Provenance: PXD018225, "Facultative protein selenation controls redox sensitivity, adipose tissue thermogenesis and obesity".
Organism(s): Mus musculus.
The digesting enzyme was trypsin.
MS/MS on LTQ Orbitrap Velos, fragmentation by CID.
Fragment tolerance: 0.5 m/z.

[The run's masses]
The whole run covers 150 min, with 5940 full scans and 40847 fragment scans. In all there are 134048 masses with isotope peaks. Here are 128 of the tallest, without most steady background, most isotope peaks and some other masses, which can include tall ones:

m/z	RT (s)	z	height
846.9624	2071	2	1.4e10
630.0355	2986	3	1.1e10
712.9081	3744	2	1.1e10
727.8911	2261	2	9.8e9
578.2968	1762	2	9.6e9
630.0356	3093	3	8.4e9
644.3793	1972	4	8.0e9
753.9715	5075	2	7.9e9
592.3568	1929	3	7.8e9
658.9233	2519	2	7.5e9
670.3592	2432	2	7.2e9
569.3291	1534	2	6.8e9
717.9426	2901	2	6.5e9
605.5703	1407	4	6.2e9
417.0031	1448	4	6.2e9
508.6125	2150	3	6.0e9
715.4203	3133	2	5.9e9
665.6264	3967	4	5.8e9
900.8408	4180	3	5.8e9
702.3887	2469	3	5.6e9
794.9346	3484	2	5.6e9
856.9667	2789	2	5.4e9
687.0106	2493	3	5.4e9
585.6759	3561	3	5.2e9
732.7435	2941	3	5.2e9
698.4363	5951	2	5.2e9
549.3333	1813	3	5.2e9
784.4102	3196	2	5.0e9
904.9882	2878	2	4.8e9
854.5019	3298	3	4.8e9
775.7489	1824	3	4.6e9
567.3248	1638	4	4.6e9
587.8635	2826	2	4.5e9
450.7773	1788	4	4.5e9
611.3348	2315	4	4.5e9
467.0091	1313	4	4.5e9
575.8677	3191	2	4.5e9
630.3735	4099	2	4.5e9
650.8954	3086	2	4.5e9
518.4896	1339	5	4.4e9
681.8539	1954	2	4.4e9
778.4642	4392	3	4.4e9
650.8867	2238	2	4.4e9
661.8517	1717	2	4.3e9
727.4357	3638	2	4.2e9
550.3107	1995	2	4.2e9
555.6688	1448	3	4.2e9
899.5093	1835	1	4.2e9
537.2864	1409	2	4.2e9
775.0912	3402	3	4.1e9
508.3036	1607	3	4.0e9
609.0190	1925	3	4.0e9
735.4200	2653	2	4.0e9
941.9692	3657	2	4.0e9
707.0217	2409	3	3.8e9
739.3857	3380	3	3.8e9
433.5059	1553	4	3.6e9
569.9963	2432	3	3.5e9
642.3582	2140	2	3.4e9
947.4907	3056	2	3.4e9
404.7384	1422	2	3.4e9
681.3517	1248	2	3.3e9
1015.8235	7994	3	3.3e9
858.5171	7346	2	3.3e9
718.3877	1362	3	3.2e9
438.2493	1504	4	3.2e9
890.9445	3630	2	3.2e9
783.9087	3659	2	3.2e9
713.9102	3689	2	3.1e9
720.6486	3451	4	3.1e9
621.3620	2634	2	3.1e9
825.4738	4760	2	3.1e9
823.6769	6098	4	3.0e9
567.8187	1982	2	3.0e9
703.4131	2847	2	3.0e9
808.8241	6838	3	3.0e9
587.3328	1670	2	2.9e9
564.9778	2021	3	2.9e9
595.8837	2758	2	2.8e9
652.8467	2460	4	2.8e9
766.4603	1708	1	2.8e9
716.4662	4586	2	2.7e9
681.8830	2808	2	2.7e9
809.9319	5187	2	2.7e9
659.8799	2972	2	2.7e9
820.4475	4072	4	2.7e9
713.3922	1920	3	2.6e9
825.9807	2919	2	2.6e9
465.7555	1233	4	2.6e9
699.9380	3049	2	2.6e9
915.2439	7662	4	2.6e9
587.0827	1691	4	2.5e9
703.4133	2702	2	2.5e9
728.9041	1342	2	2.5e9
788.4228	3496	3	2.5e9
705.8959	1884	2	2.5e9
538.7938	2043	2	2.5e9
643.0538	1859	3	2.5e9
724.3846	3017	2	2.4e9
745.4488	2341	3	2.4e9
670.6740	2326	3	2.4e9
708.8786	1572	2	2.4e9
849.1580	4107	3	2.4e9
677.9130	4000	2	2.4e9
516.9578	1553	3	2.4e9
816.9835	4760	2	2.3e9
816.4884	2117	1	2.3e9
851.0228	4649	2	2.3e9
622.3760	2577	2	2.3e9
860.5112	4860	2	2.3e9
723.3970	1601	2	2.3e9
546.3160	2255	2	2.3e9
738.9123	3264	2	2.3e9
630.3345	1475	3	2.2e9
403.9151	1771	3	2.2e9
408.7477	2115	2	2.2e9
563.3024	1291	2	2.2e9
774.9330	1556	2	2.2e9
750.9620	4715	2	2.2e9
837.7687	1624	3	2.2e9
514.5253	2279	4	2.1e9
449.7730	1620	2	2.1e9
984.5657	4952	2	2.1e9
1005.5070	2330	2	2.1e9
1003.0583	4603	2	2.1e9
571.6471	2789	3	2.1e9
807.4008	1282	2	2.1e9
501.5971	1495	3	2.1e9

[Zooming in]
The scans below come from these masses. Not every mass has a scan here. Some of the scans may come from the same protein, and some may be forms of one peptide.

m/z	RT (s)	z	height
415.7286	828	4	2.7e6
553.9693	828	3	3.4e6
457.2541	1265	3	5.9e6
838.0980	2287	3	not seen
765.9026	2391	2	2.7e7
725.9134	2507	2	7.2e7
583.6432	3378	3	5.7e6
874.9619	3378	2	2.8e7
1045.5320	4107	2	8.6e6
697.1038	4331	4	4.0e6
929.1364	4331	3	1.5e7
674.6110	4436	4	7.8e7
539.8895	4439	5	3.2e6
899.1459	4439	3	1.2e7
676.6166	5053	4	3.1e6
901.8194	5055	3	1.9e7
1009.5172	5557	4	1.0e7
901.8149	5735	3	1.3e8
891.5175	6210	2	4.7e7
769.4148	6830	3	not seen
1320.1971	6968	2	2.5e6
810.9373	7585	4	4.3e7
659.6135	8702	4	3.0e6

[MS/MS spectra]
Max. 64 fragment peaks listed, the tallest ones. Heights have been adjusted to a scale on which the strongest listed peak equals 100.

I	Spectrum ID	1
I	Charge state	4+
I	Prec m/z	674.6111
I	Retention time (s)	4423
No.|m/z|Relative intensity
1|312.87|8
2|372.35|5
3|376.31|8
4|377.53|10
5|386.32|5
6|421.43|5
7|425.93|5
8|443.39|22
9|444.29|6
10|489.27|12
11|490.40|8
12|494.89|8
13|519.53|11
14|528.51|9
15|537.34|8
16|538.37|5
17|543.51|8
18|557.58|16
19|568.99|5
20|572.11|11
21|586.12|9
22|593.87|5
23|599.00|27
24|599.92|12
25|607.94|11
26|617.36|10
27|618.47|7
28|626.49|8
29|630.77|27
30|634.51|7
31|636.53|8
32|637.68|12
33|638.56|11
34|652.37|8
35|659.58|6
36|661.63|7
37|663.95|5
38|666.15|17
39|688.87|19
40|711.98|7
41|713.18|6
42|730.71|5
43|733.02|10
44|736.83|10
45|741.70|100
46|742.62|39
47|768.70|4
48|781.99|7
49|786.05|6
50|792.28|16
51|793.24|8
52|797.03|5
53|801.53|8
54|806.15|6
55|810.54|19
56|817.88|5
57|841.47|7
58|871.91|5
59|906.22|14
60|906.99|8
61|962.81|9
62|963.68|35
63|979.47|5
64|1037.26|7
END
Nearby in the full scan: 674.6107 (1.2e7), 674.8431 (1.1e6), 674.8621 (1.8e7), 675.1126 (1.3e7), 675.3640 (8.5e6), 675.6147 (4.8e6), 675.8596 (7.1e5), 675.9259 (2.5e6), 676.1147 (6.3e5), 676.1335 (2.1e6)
Potential peptides:
- (tmt)-VAHSFNC(nem)TPIEGMLSHQLK(tmt), 99%
From: Proliferation-associated protein 2G4 (Pa2g4, P50580)
Peak annotations:
* 312.87 = b4^2+
* 372.35 = a2
* 376.31 = y1
* 386.32 = b5^2+
* 421.43 = y5^2+
* 443.39 = b6^2+
* 489.27 = y2
* 494.89 = y11^3+
* 528.51 = y12^3+
* 537.34 = b3
* 543.51 = y7^2+
* 557.58 = b7^2+
* 572.11 = y8^2+
* 607.94 = b8^2+
* 617.36 = y3
* 636.53 = y9^2+
* 741.70 = y11^2+
* 792.28 = y12^2+
* 806.15 = b12^2+
* 841.47 = y5
* 906.22 = y13^2+

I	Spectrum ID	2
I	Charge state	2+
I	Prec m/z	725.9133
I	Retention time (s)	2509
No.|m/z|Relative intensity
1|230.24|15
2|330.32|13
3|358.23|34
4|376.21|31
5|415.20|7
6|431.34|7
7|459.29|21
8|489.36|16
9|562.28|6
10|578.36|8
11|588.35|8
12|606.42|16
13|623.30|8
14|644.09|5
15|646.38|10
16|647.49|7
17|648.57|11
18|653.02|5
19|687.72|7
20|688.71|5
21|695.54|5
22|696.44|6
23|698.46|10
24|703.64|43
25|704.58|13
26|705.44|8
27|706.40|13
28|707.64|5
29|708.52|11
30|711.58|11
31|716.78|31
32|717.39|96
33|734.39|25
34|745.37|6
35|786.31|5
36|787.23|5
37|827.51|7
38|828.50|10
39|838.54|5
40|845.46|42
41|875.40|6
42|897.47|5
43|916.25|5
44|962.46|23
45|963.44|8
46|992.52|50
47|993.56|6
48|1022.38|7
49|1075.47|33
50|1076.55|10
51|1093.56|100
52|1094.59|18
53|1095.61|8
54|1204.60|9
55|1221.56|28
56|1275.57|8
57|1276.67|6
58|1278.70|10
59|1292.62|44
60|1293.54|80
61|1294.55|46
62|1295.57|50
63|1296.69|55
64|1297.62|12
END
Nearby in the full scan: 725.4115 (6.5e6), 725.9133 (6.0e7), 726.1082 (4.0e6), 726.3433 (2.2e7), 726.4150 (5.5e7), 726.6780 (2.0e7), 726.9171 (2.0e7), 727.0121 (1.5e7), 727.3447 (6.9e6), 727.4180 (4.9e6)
Potential peptides:
- (tmt)-QTFQC(nem)LK(tmt), 99%
From: Leucine--tRNA ligase, cytoplasmic (Lars1, Q8BMJ2)
Peak annotations:
* 330.32 = a1
* 358.23 = b1
* 376.21 = y1
* 431.34 = a2
* 459.29 = b2
* 489.36 = y2
* 578.36 = a3
* 588.35 = b3-18
* 606.42 = b3
* 706.40 = a4
* 716.78 = prec-18^2+
* 734.39 = b4
* 827.51 = y4-18
* 828.50 = y4-17
* 845.46 = y4
* 962.46 = b5
* 963.44 = b5 13C
* 992.52 = y5
* 993.56 = y5 13C
* 1075.47 = b6
* 1093.56 = y6
* 1094.59 = y6 13C

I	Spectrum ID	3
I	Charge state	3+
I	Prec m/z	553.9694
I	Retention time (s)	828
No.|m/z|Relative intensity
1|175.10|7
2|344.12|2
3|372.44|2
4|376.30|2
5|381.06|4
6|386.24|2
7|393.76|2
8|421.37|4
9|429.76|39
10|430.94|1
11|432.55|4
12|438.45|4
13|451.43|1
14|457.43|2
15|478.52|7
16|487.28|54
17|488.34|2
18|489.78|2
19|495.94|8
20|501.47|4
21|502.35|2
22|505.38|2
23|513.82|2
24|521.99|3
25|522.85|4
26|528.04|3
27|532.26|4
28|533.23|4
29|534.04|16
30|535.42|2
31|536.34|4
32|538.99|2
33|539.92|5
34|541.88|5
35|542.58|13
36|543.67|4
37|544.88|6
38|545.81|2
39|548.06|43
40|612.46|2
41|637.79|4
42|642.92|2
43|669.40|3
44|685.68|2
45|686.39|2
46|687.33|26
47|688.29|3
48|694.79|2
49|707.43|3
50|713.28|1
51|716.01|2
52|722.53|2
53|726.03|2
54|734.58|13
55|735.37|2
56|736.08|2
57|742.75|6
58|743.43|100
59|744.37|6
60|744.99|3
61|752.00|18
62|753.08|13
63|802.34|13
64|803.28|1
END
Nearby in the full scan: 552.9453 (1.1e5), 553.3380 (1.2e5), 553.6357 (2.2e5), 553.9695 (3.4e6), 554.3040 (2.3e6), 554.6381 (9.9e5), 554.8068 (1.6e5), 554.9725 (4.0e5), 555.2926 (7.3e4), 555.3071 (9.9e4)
Potential peptides:
- (tmt)-RK(tmt)DDSYFDR, 98%
From: Nuclear receptor coactivator 5 (Ncoa5, Q91W39)
Peak annotations:
* 175.10 = y1
* 429.76 = b3^2+
* 487.28 = b4^2+
* 495.94 = b8^3+
* 548.06 = prec-18^3+
* 612.46 = b6^2+
* 637.79 = y8^2+
* 687.33 = y5
* 688.29 = y5 13C
* 734.58 = b8-18^2+
* 743.43 = b2 or b8^2+
* 802.34 = y6
* 803.28 = y6 13C

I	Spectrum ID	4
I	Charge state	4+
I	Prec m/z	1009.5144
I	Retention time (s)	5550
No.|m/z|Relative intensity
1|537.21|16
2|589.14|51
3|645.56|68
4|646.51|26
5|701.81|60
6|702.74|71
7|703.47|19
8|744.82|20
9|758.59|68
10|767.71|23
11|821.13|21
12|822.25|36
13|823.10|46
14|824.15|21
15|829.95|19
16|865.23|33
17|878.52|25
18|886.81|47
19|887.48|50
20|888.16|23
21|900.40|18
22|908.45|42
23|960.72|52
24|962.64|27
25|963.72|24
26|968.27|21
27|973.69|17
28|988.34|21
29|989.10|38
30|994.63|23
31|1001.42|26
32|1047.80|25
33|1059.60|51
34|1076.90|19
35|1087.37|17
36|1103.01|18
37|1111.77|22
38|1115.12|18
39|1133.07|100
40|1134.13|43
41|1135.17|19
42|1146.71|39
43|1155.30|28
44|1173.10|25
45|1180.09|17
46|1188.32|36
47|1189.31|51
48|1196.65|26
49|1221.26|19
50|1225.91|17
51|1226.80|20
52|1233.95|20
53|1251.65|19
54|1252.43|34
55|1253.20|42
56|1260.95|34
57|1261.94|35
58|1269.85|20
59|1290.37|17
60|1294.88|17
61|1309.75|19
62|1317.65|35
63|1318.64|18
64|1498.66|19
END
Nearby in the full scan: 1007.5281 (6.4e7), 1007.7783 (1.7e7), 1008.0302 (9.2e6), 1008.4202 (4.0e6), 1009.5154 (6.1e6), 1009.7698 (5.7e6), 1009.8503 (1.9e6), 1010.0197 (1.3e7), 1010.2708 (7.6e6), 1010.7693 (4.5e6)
Potential peptides:
- (tmt)-K(tmt)LEMSELLLQQFSSQSSAAGGNEQLQHAMEER, 90%
From: Golgin subfamily A member 2 (Golga2, Q921M4)
Peak annotations:
* 589.14 = b6^2+
* 645.56 = b7^2+
* 701.81 = b8^2+
* 758.59 = b9^2+
* 821.13 = y15^2+
* 878.52 = y24^3+
* 886.81 = b11^2+
* 900.40 = y7
* 960.72 = b4
* 1189.31 = b17-18^2+
* 1196.65 = y22^2+
* 1233.95 = b18^2+
* 1260.95 = y23^2+
* 1498.66 = y13

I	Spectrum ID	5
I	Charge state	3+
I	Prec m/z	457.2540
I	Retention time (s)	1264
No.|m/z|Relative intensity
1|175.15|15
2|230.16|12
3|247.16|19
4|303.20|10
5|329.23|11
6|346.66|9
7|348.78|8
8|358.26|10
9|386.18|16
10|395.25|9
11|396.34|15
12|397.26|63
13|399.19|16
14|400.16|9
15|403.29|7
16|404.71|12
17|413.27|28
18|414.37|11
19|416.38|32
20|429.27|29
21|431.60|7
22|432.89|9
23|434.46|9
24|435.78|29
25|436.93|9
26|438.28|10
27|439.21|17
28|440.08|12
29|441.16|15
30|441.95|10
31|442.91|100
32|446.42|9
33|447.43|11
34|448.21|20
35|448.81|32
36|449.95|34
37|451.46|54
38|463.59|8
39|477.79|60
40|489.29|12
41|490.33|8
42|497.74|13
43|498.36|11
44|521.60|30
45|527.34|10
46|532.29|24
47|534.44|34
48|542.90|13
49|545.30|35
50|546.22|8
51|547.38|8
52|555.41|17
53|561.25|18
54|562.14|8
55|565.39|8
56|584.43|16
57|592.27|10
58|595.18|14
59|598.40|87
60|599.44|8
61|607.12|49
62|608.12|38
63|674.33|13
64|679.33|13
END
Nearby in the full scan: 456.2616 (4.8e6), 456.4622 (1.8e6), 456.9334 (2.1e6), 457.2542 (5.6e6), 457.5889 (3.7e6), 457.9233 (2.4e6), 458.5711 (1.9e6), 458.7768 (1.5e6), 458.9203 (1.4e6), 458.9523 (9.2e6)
Potential peptides:
- (tmt)-RYFEEIQR, 99%
From: Nuclear receptor coactivator 5 (Ncoa5, Q91W39)
Peak annotations:
* 175.15 = y1
* 303.20 = y2
* 348.78 = b3^2+
* 358.26 = a1
* 386.18 = b1
* 413.27 = b4^2+
* 416.38 = y3
* 451.46 = prec-18^3+
* 477.79 = b5^2+
* 534.44 = b6^2+
* 545.30 = y4
* 546.22 = y4 13C
* 598.40 = b7^2+
* 674.33 = y5

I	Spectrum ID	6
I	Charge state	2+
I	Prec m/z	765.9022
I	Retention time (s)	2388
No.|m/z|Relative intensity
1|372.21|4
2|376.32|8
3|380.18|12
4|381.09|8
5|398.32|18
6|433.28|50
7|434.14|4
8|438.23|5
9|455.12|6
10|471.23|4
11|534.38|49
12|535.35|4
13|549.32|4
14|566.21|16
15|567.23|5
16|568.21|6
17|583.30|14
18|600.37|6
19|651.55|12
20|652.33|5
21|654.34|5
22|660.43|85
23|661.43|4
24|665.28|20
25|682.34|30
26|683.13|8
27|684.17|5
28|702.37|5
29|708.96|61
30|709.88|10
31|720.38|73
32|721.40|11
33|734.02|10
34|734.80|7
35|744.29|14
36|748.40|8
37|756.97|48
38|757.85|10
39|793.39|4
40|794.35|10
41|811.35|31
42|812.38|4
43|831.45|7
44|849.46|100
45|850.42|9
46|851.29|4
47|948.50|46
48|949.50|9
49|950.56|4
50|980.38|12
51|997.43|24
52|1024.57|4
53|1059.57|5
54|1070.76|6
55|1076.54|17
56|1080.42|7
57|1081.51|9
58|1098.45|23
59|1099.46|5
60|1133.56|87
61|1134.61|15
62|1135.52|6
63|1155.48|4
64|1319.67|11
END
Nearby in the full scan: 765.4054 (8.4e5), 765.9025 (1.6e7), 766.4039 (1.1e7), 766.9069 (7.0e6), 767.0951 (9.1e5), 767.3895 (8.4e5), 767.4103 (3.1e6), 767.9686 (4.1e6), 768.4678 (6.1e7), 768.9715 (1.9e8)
Potential peptides:
- NPWGQVEWTGK(tmt), 99%
From: Calpain-2 catalytic subunit (Capn2, O08529)
Peak annotations:
* 376.32 = y1
* 380.18 = b3-18
* 398.32 = b3
* 433.28 = y2
* 434.14 = y2 13C
* 438.23 = b4-17
* 455.12 = b4
* 534.38 = y3
* 535.35 = y3 13C
* 566.21 = b5-17
* 567.23 = b5-17 13C
* 583.30 = b5
* 651.55 = y9-18^2+
* 654.34 = a6
* 660.43 = y9^2+
* 665.28 = b6-17
* 682.34 = b6
* 702.37 = y4-18
* 708.96 = y10^2+
* 720.38 = y4
* 721.40 = y4 13C
* 756.97 = prec-18^2+
* 793.39 = b7-18
* 794.35 = b7-17
* 811.35 = b7
* 812.38 = b7 13C
* 831.45 = y5-18
* 849.46 = y5
* 850.42 = y5 13C
* 948.50 = y6
* 949.50 = y6 13C
* 980.38 = b8-17
* 997.43 = b8
* 1059.57 = y7-17
* 1076.54 = y7
* 1080.42 = b9-18
* 1081.51 = b9-17
* 1098.45 = b9
* 1099.46 = b9 13C
* 1133.56 = y8
* 1134.61 = y8 13C
* 1155.48 = b10
* 1319.67 = y9

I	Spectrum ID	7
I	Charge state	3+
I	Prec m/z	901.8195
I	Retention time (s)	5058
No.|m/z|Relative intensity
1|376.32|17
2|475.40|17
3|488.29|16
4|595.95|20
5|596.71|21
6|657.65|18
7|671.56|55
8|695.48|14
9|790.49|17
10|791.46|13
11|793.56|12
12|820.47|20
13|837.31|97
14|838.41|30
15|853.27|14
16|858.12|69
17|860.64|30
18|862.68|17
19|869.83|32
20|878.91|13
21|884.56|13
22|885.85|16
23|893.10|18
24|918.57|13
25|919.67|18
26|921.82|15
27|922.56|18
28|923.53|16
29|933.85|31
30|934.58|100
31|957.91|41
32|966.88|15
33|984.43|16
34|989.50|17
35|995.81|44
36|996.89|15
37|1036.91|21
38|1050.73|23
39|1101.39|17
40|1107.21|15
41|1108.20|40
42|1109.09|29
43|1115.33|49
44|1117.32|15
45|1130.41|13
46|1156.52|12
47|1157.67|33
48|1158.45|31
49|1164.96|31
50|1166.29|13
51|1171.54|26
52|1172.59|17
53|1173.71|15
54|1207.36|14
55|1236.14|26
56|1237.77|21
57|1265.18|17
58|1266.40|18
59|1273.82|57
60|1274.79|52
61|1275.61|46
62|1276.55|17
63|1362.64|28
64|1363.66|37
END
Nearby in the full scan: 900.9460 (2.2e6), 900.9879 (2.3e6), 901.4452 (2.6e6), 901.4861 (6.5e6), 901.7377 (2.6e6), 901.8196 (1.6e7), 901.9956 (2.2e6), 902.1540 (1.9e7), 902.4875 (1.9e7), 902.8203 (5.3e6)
Potential peptides:
- (tmt)-EEYADFK(tmt)PFEQAWEVK(tmt), 99%
From: Reticulon-4 (Rtn4, Q99P72)
Peak annotations:
* 376.32 = y1
* 475.40 = y2
* 488.29 = b2
* 671.56 = b7^2+
* 790.49 = y4
* 793.56 = b9^2+
* 837.31 = b5
* 838.41 = b5 13C
* 858.12 = b10^2+
* 860.64 = y10^2+
* 933.85 = y11^2+
* 957.91 = b12^2+
* 984.43 = b6
* 989.50 = y6
* 1050.73 = b13^2+
* 1115.33 = b14^2+
* 1164.96 = b15^2+
* 1362.64 = y9

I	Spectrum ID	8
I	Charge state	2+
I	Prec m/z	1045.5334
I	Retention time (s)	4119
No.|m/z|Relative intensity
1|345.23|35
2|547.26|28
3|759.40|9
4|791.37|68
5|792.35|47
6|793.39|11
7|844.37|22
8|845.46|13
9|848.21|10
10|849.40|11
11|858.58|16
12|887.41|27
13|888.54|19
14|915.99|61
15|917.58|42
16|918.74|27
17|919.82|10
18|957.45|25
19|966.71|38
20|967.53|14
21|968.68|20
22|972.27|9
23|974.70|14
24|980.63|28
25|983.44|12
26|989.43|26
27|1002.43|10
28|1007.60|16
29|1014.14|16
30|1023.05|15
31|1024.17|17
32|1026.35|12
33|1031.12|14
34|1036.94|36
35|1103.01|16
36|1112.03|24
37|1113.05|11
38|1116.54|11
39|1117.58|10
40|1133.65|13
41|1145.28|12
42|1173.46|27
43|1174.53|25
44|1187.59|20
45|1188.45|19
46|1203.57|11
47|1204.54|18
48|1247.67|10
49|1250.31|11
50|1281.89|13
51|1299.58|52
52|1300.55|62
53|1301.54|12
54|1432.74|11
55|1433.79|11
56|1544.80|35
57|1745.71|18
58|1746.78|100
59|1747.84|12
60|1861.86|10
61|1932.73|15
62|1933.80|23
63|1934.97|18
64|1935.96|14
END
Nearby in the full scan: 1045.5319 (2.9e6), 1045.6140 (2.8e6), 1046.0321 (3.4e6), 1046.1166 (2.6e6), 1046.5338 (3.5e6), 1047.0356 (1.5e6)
Potential peptides:
- (tmt)-N(deam)SDVLQSPLDSTARDEL, 60%
From: Procollagen galactosyltransferase 1 (Colgalt1, Q8K297), if the peptide is right
Peak annotations:
* 345.23 = b1
* 547.26 = b3
* 759.40 = b5
* 791.37 = y7
* 887.41 = b6
* 888.54 = b6 13C
* 957.45 = b7-17
* 1002.43 = y9-17
* 1036.94 = prec-18^2+
* 1116.54 = y10
* 1203.57 = y11
* 1299.58 = b10
* 1745.71 = y16

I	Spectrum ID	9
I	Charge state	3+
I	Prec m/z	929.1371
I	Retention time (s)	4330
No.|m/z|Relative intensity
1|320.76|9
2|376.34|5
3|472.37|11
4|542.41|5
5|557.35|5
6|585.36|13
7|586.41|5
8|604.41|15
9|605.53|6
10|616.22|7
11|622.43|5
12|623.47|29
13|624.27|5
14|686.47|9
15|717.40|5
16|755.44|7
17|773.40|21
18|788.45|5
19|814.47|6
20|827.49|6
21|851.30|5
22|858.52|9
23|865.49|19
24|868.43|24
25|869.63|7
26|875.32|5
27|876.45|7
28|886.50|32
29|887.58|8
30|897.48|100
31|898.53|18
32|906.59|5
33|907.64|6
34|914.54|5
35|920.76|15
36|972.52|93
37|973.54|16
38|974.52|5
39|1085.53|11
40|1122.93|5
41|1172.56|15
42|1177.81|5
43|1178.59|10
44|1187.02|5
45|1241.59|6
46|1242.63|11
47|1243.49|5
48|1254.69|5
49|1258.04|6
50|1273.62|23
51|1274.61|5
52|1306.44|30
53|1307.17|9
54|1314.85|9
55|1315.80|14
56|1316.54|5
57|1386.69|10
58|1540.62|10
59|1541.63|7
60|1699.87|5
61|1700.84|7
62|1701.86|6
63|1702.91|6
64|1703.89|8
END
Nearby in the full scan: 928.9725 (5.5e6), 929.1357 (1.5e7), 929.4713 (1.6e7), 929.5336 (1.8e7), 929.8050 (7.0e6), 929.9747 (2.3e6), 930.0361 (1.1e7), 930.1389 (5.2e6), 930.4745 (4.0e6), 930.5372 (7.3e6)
Potential peptides:
- (tmt)-ALQSGQC(nem)AGAALDVFTEEPPRDR, 90%
From: D-3-phosphoglycerate dehydrogenase (Phgdh, Q61753)
Peak annotations:
* 320.76 = y5^2+
* 542.41 = b3
* 622.43 = y5-18
* 623.47 = y10^2+ or y5-17
* 686.47 = b5
* 814.47 = b6
* 1085.53 = a8
* 1241.59 = b10
* 1306.44 = b22^2+
* 1540.62 = b13
* 1541.63 = b13 13C

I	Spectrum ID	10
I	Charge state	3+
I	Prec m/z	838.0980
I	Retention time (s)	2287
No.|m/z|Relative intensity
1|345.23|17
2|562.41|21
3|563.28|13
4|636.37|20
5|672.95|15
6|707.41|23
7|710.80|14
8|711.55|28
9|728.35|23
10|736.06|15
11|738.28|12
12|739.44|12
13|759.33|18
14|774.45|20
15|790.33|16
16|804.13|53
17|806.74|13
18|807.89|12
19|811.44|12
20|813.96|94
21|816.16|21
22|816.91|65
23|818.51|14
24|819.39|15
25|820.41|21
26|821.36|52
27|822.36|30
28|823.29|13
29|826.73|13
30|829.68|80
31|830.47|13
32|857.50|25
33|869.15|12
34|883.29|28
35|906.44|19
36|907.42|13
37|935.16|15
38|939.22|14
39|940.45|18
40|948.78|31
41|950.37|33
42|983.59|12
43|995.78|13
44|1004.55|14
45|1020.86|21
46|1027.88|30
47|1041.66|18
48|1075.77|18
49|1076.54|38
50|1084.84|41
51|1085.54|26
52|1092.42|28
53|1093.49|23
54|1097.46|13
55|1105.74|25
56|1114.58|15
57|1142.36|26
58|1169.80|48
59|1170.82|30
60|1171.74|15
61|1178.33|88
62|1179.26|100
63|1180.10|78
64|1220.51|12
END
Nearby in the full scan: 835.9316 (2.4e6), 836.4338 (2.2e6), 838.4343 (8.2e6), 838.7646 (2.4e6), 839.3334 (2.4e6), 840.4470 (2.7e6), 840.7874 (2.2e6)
Potential peptides:
- (tmt)-DQYAENLK(tmt)GESAMWQQR, 99%
From: Golgin subfamily A member 2 (Golga2, Q921M4)
Peak annotations:
* 345.23 = b1
* 636.37 = b3
* 707.41 = b4
* 710.80 = b8^2+
* 739.44 = b9^2+
* 804.13 = b10^2+
* 819.39 = y6
* 883.29 = b12^2+
* 906.44 = y7
* 907.42 = y7 13C
* 939.22 = y14^2+
* 948.78 = b13^2+
* 950.37 = b6
* 1020.86 = y15^2+
* 1041.66 = b14^2+
* 1084.84 = y16^2+
* 1092.42 = y9
* 1093.49 = y9 13C
* 1105.74 = b15^2+
* 1169.80 = b16^2+

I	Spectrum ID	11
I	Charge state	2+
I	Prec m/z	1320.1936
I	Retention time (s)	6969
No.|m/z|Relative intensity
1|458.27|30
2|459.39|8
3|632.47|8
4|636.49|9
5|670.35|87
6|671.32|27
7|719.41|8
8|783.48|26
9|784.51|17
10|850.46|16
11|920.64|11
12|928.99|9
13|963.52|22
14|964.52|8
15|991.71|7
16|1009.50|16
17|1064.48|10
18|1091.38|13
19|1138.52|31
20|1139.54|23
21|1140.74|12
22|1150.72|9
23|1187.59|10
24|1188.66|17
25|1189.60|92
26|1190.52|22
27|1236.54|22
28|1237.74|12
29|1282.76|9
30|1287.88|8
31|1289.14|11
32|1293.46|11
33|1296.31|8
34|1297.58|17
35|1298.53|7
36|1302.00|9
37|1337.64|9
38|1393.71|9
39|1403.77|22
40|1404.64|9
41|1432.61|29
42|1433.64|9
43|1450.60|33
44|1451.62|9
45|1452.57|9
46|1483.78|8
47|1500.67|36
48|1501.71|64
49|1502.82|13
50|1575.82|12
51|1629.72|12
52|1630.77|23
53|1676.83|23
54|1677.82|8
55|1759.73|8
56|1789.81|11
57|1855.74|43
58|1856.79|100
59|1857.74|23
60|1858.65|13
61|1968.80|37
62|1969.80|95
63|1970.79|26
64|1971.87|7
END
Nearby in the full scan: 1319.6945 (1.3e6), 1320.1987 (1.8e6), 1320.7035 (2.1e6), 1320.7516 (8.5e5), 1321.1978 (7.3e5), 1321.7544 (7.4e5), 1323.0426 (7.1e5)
Potential peptides:
- (tmt)-EVPDLPEEPSETAEEVVTVALR at M+1, 90%
From: UBX domain-containing protein 8 (Ubxn8, Q9QZ49)
Peak annotations:
* 458.27 = y4 or b2
* 670.35 = b4
* 671.32 = b4 13C
* 783.48 = b5
* 991.71 = b7-18
* 1009.50 = b7
* 1138.52 = b8
* 1139.54 = b8 13C
* 1187.59 = y11
* 1403.77 = y13
* 1404.64 = y13 13C
* 1483.78 = y14-17
* 1500.67 = y14
* 1629.72 = y15
* 1855.74 = y17
* 1968.80 = y18

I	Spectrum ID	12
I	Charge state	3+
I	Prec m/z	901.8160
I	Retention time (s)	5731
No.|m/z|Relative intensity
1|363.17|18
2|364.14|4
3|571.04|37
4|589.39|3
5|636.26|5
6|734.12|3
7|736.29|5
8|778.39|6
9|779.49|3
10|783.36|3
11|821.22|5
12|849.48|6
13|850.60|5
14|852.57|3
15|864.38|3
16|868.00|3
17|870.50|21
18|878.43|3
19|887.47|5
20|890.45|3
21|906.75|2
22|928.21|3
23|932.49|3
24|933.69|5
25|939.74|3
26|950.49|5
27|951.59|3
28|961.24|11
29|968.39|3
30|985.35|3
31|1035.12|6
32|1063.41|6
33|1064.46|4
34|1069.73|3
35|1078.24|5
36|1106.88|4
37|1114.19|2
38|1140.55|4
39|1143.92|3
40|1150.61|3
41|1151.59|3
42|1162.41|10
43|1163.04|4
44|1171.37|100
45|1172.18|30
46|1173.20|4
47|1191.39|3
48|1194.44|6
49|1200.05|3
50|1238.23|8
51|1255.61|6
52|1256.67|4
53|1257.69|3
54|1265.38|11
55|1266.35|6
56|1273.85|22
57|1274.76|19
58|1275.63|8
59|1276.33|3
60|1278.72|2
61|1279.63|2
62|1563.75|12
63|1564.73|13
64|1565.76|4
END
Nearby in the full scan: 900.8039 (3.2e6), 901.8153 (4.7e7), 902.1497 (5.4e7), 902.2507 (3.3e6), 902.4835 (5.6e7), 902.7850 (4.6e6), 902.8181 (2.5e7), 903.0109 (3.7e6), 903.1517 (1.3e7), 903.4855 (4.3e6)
Potential peptides:
- (tmt)-STGNFLTLSQAVDK(tmt)FSADGMR, 99%
From: Leucine--tRNA ligase, cytoplasmic (Lars1, Q8BMJ2)
Peak annotations:
* 363.17 = y3
* 364.14 = y3 13C
* 571.04 = y8^2+
* 589.39 = b4
* 636.26 = y6
* 736.29 = b5
* 783.36 = y7
* 849.48 = b6
* 928.21 = y15^2+
* 932.49 = b7-18
* 950.49 = b7
* 951.59 = b7 13C
* 961.24 = b14^2+
* 1078.24 = b16^2+
* 1140.55 = y8
* 1150.61 = b9
* 1151.59 = b9 13C
* 1162.41 = b18-18^2+ or b18-17^2+
* 1171.37 = b18^2+
* 1255.61 = y9
* 1256.67 = y9 13C
* 1265.38 = b20^2+
* 1278.72 = b10
* 1279.63 = b10 13C
* 1563.75 = b13
* 1564.73 = b13 13C

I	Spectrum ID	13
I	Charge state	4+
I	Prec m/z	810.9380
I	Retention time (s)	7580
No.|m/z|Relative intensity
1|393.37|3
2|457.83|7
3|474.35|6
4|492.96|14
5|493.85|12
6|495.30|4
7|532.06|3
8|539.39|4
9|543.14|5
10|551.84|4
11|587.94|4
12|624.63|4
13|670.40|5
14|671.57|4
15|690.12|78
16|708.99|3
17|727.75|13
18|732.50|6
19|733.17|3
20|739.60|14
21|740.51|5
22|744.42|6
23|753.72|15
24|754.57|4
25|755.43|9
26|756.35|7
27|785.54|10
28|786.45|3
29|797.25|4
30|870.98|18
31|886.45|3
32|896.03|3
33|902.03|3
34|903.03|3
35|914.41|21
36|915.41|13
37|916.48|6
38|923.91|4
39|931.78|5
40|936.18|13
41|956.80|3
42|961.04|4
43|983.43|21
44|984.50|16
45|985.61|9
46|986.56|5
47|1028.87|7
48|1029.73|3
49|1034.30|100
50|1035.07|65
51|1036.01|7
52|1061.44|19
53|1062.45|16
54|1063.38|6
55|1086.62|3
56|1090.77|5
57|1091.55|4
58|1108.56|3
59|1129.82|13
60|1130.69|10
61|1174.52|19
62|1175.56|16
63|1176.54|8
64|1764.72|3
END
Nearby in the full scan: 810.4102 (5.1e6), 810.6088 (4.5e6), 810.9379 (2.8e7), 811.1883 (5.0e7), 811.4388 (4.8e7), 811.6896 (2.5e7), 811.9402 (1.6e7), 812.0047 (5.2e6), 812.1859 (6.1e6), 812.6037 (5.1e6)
Potential peptides:
- (tmt)-MLPVDEFLPVMFDK(tmt)HPMSEYK(tmt), 99%
From: Procollagen galactosyltransferase 1 (Colgalt1, Q8K297)
Peak annotations:
* 474.35 = b2
* 539.39 = y2
* 670.40 = b4
* 690.12 = y13^3+
* 727.75 = y14^3+
* 739.60 = y8^2+
* 753.72 = b15^3+
* 755.43 = y4
* 914.41 = b6
* 915.41 = b6 13C
* 936.18 = y11^2+
* 983.43 = y6
* 984.50 = y6 13C
* 1034.30 = y13^2+
* 1061.44 = b7
* 1090.77 = y14^2+
* 1129.82 = b15^2+
* 1174.52 = b8
* 1175.56 = b8 13C

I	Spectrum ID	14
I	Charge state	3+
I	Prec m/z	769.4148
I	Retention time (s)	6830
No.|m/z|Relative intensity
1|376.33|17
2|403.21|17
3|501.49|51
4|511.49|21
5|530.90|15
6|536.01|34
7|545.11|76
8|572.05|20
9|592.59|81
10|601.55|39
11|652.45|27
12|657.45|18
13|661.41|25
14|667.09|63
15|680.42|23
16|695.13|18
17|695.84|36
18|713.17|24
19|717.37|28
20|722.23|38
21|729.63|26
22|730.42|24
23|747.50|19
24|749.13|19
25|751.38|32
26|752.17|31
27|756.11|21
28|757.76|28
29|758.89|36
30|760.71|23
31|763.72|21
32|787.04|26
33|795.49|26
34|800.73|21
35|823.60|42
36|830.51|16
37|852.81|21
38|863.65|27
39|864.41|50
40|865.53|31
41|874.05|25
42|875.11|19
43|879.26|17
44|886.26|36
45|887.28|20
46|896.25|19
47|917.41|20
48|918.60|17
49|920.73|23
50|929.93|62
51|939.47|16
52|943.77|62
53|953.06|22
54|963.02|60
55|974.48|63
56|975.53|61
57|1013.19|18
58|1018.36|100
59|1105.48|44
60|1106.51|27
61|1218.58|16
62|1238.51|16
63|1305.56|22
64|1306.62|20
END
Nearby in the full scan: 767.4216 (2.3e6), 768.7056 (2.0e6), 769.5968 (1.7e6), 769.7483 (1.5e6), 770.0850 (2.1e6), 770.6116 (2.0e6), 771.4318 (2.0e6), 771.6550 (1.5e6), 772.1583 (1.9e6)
Potential peptides:
- (tmt)-TTGYVIHSLMGSINSIMPR, 99%
From: Very-long-chain 3-oxoacyl-CoA reductase (Hsd17b12, O70503)
Peak annotations:
* 403.21 = y3
* 501.49 = b7^2+
* 601.55 = b9^2+
* 652.45 = b4
* 667.09 = b10^2+
* 695.84 = b11^2+
* 717.37 = y6
* 722.23 = y13^2+
* 751.38 = b5
* 763.72 = prec-18^3+
* 795.49 = b13^2+
* 830.51 = y7
* 864.41 = b6
* 865.53 = b6 13C
* 896.25 = b15^2+
* 917.41 = y8
* 974.48 = y9
* 1018.36 = b17^2+
* 1105.48 = y10
* 1106.51 = y10 13C
* 1218.58 = y11
* 1305.56 = y12
* 1306.62 = y12 13C

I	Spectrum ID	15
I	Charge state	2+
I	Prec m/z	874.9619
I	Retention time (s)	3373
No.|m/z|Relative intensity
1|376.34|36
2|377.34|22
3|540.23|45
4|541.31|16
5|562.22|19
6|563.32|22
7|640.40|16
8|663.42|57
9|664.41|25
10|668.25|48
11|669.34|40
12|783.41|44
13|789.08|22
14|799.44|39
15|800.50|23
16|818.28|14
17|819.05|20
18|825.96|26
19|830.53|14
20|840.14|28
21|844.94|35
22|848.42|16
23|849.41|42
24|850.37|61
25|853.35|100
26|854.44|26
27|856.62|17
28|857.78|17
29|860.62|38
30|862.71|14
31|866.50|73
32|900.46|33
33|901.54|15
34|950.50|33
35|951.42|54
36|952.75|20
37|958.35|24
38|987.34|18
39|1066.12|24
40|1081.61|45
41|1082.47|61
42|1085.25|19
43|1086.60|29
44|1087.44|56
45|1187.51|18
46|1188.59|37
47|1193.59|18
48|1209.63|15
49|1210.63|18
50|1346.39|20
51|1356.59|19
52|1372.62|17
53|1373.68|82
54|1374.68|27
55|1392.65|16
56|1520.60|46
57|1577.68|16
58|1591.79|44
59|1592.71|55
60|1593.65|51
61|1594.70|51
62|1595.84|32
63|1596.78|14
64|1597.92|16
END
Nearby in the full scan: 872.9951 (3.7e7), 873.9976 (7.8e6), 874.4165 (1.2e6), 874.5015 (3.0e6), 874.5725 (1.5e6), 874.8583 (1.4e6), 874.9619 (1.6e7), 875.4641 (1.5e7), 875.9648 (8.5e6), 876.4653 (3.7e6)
Potential peptides:
- (tmt)-FYQMTGETWK(tmt), 99%
From: UBX domain-containing protein 8 (Ubxn8, Q9QZ49)
Peak annotations:
* 376.34 = y1
* 540.23 = b2
* 562.22 = y2
* 640.40 = a3
* 663.42 = y3
* 664.41 = y3 13C
* 668.25 = b3
* 799.44 = b4
* 800.50 = b4 13C
* 849.41 = y5
* 900.46 = b5
* 901.54 = b5 13C
* 950.50 = y6
* 1081.61 = y7
* 1086.60 = b7
* 1187.51 = b8
* 1209.63 = y8
* 1356.59 = b9-17
* 1372.62 = y9
* 1373.68 = b9
* 1374.68 = b9 13C

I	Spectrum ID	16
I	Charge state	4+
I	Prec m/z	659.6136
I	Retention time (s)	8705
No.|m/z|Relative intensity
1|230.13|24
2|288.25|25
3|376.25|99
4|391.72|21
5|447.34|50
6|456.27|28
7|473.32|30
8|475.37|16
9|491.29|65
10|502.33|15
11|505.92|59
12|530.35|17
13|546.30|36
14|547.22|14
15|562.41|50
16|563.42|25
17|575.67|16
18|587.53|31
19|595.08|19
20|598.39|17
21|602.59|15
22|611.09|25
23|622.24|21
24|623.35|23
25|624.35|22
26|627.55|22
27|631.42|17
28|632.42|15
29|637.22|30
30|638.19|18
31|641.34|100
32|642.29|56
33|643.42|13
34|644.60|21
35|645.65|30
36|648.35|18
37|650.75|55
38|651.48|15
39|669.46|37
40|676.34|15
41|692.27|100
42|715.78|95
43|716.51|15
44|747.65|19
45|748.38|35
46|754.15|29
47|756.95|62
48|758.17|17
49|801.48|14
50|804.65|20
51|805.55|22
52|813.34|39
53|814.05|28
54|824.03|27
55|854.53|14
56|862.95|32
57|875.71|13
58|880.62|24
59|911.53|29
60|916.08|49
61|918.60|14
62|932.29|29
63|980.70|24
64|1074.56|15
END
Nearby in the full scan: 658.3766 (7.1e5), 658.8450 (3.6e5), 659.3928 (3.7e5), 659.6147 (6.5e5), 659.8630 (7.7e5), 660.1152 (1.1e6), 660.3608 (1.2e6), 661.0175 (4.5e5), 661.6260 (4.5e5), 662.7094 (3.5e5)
Potential peptides:
- (tmt)-IAIAALEVLEEENLAENADK(tmt) plus a sodium ion in place of a proton (+21.982 Da), site not determined, 90%
From: Ornithine aminotransferase, mitochondrial (Oat, P29758)
Peak annotations:
* 376.25 = y1
* 473.32 = y2-18
* 491.29 = y2
* 562.41 = y3
* 563.42 = y3 13C
* 598.39 = b4
* 651.48 = b5-18
* 669.46 = b5
* 676.34 = y4
* 692.27 = y10^2+
* 756.95 = y11^2+
* 813.34 = y12^2+
* 862.95 = y13^2+
* 911.53 = b7
* 918.60 = y14-18^2+
* 980.70 = b16^2+

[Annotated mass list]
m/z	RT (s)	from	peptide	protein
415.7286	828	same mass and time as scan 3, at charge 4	(tmt)-RK(tmt)DDSYFDR	Ncoa5
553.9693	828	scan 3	(tmt)-RK(tmt)DDSYFDR	Ncoa5
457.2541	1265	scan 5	(tmt)-RYFEEIQR	Ncoa5
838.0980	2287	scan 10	(tmt)-DQYAENLK(tmt)GESAMWQQR	Golga2
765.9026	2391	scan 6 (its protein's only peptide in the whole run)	NPWGQVEWTGK(tmt)	Capn2 (rests on one peptide)
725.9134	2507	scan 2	(tmt)-QTFQC(nem)LK(tmt)	Lars1
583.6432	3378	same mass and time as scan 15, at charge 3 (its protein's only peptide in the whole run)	(tmt)-FYQMTGETWK(tmt)	Ubxn8 (rests on one peptide)
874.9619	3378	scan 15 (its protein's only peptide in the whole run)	(tmt)-FYQMTGETWK(tmt)	Ubxn8 (rests on one peptide)
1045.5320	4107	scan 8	(tmt)-N(deam)SDVLQSPLDSTARDEL (uncertain)	Colgalt1, if the peptide is right
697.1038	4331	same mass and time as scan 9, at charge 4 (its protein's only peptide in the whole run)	(tmt)-ALQSGQC(nem)AGAALDVFTEEPPRDR	Phgdh (rests on one peptide)
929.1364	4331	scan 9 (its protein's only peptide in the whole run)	(tmt)-ALQSGQC(nem)AGAALDVFTEEPPRDR	Phgdh (rests on one peptide)
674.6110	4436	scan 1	(tmt)-VAHSFNC(nem)TPIEGMLSHQLK(tmt)	Pa2g4
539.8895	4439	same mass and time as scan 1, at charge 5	(tmt)-VAHSFNC(nem)TPIEGMLSHQLK(tmt)	Pa2g4
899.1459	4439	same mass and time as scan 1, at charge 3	(tmt)-VAHSFNC(nem)TPIEGMLSHQLK(tmt)	Pa2g4
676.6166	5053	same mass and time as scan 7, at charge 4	(tmt)-EEYADFK(tmt)PFEQAWEVK(tmt)	Rtn4
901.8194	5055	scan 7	(tmt)-EEYADFK(tmt)PFEQAWEVK(tmt)	Rtn4
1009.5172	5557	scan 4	(tmt)-K(tmt)LEMSELLLQQFSSQSSAAGGNEQLQHAMEER	Golga2
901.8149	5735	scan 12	(tmt)-STGNFLTLSQAVDK(tmt)FSADGMR	Lars1
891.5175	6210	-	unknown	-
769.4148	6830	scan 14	(tmt)-TTGYVIHSLMGSINSIMPR	Hsd17b12
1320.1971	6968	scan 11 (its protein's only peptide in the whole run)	(tmt)-EVPDLPEEPSETAEEVVTVALR at M+1	Ubxn8 (rests on one peptide)
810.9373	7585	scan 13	(tmt)-MLPVDEFLPVMFDK(tmt)HPMSEYK(tmt)	Colgalt1
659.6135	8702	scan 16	(tmt)-IAIAALEVLEEENLAENADK(tmt) + a sodium ion in place of a proton (+21.982 Da) (site open)	Oat

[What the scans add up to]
- Scans 2 and 12: 2 peptides of Leucine--tRNA ligase, cytoplasmic (Lars1, Q8BMJ2). These scans cover residues 544-550 and 722-742 of its 1178 residues.
- Scans 3 and 5: 2 peptides of Nuclear receptor coactivator 5 (Ncoa5, Q91W39). These scans cover residues 139-147 and 183-190 of its 579 residues.
- Scans 4 and 10: 2 peptides of Golgin subfamily A member 2 (Golga2, Q921M4). These scans cover residues 341-372 and 394-410 of its 999 residues.
- Scans 11 and 15: 2 peptides of UBX domain-containing protein 8 (Ubxn8, Q9QZ49). These scans cover residues 118-127 and 182-203 of its 277 residues.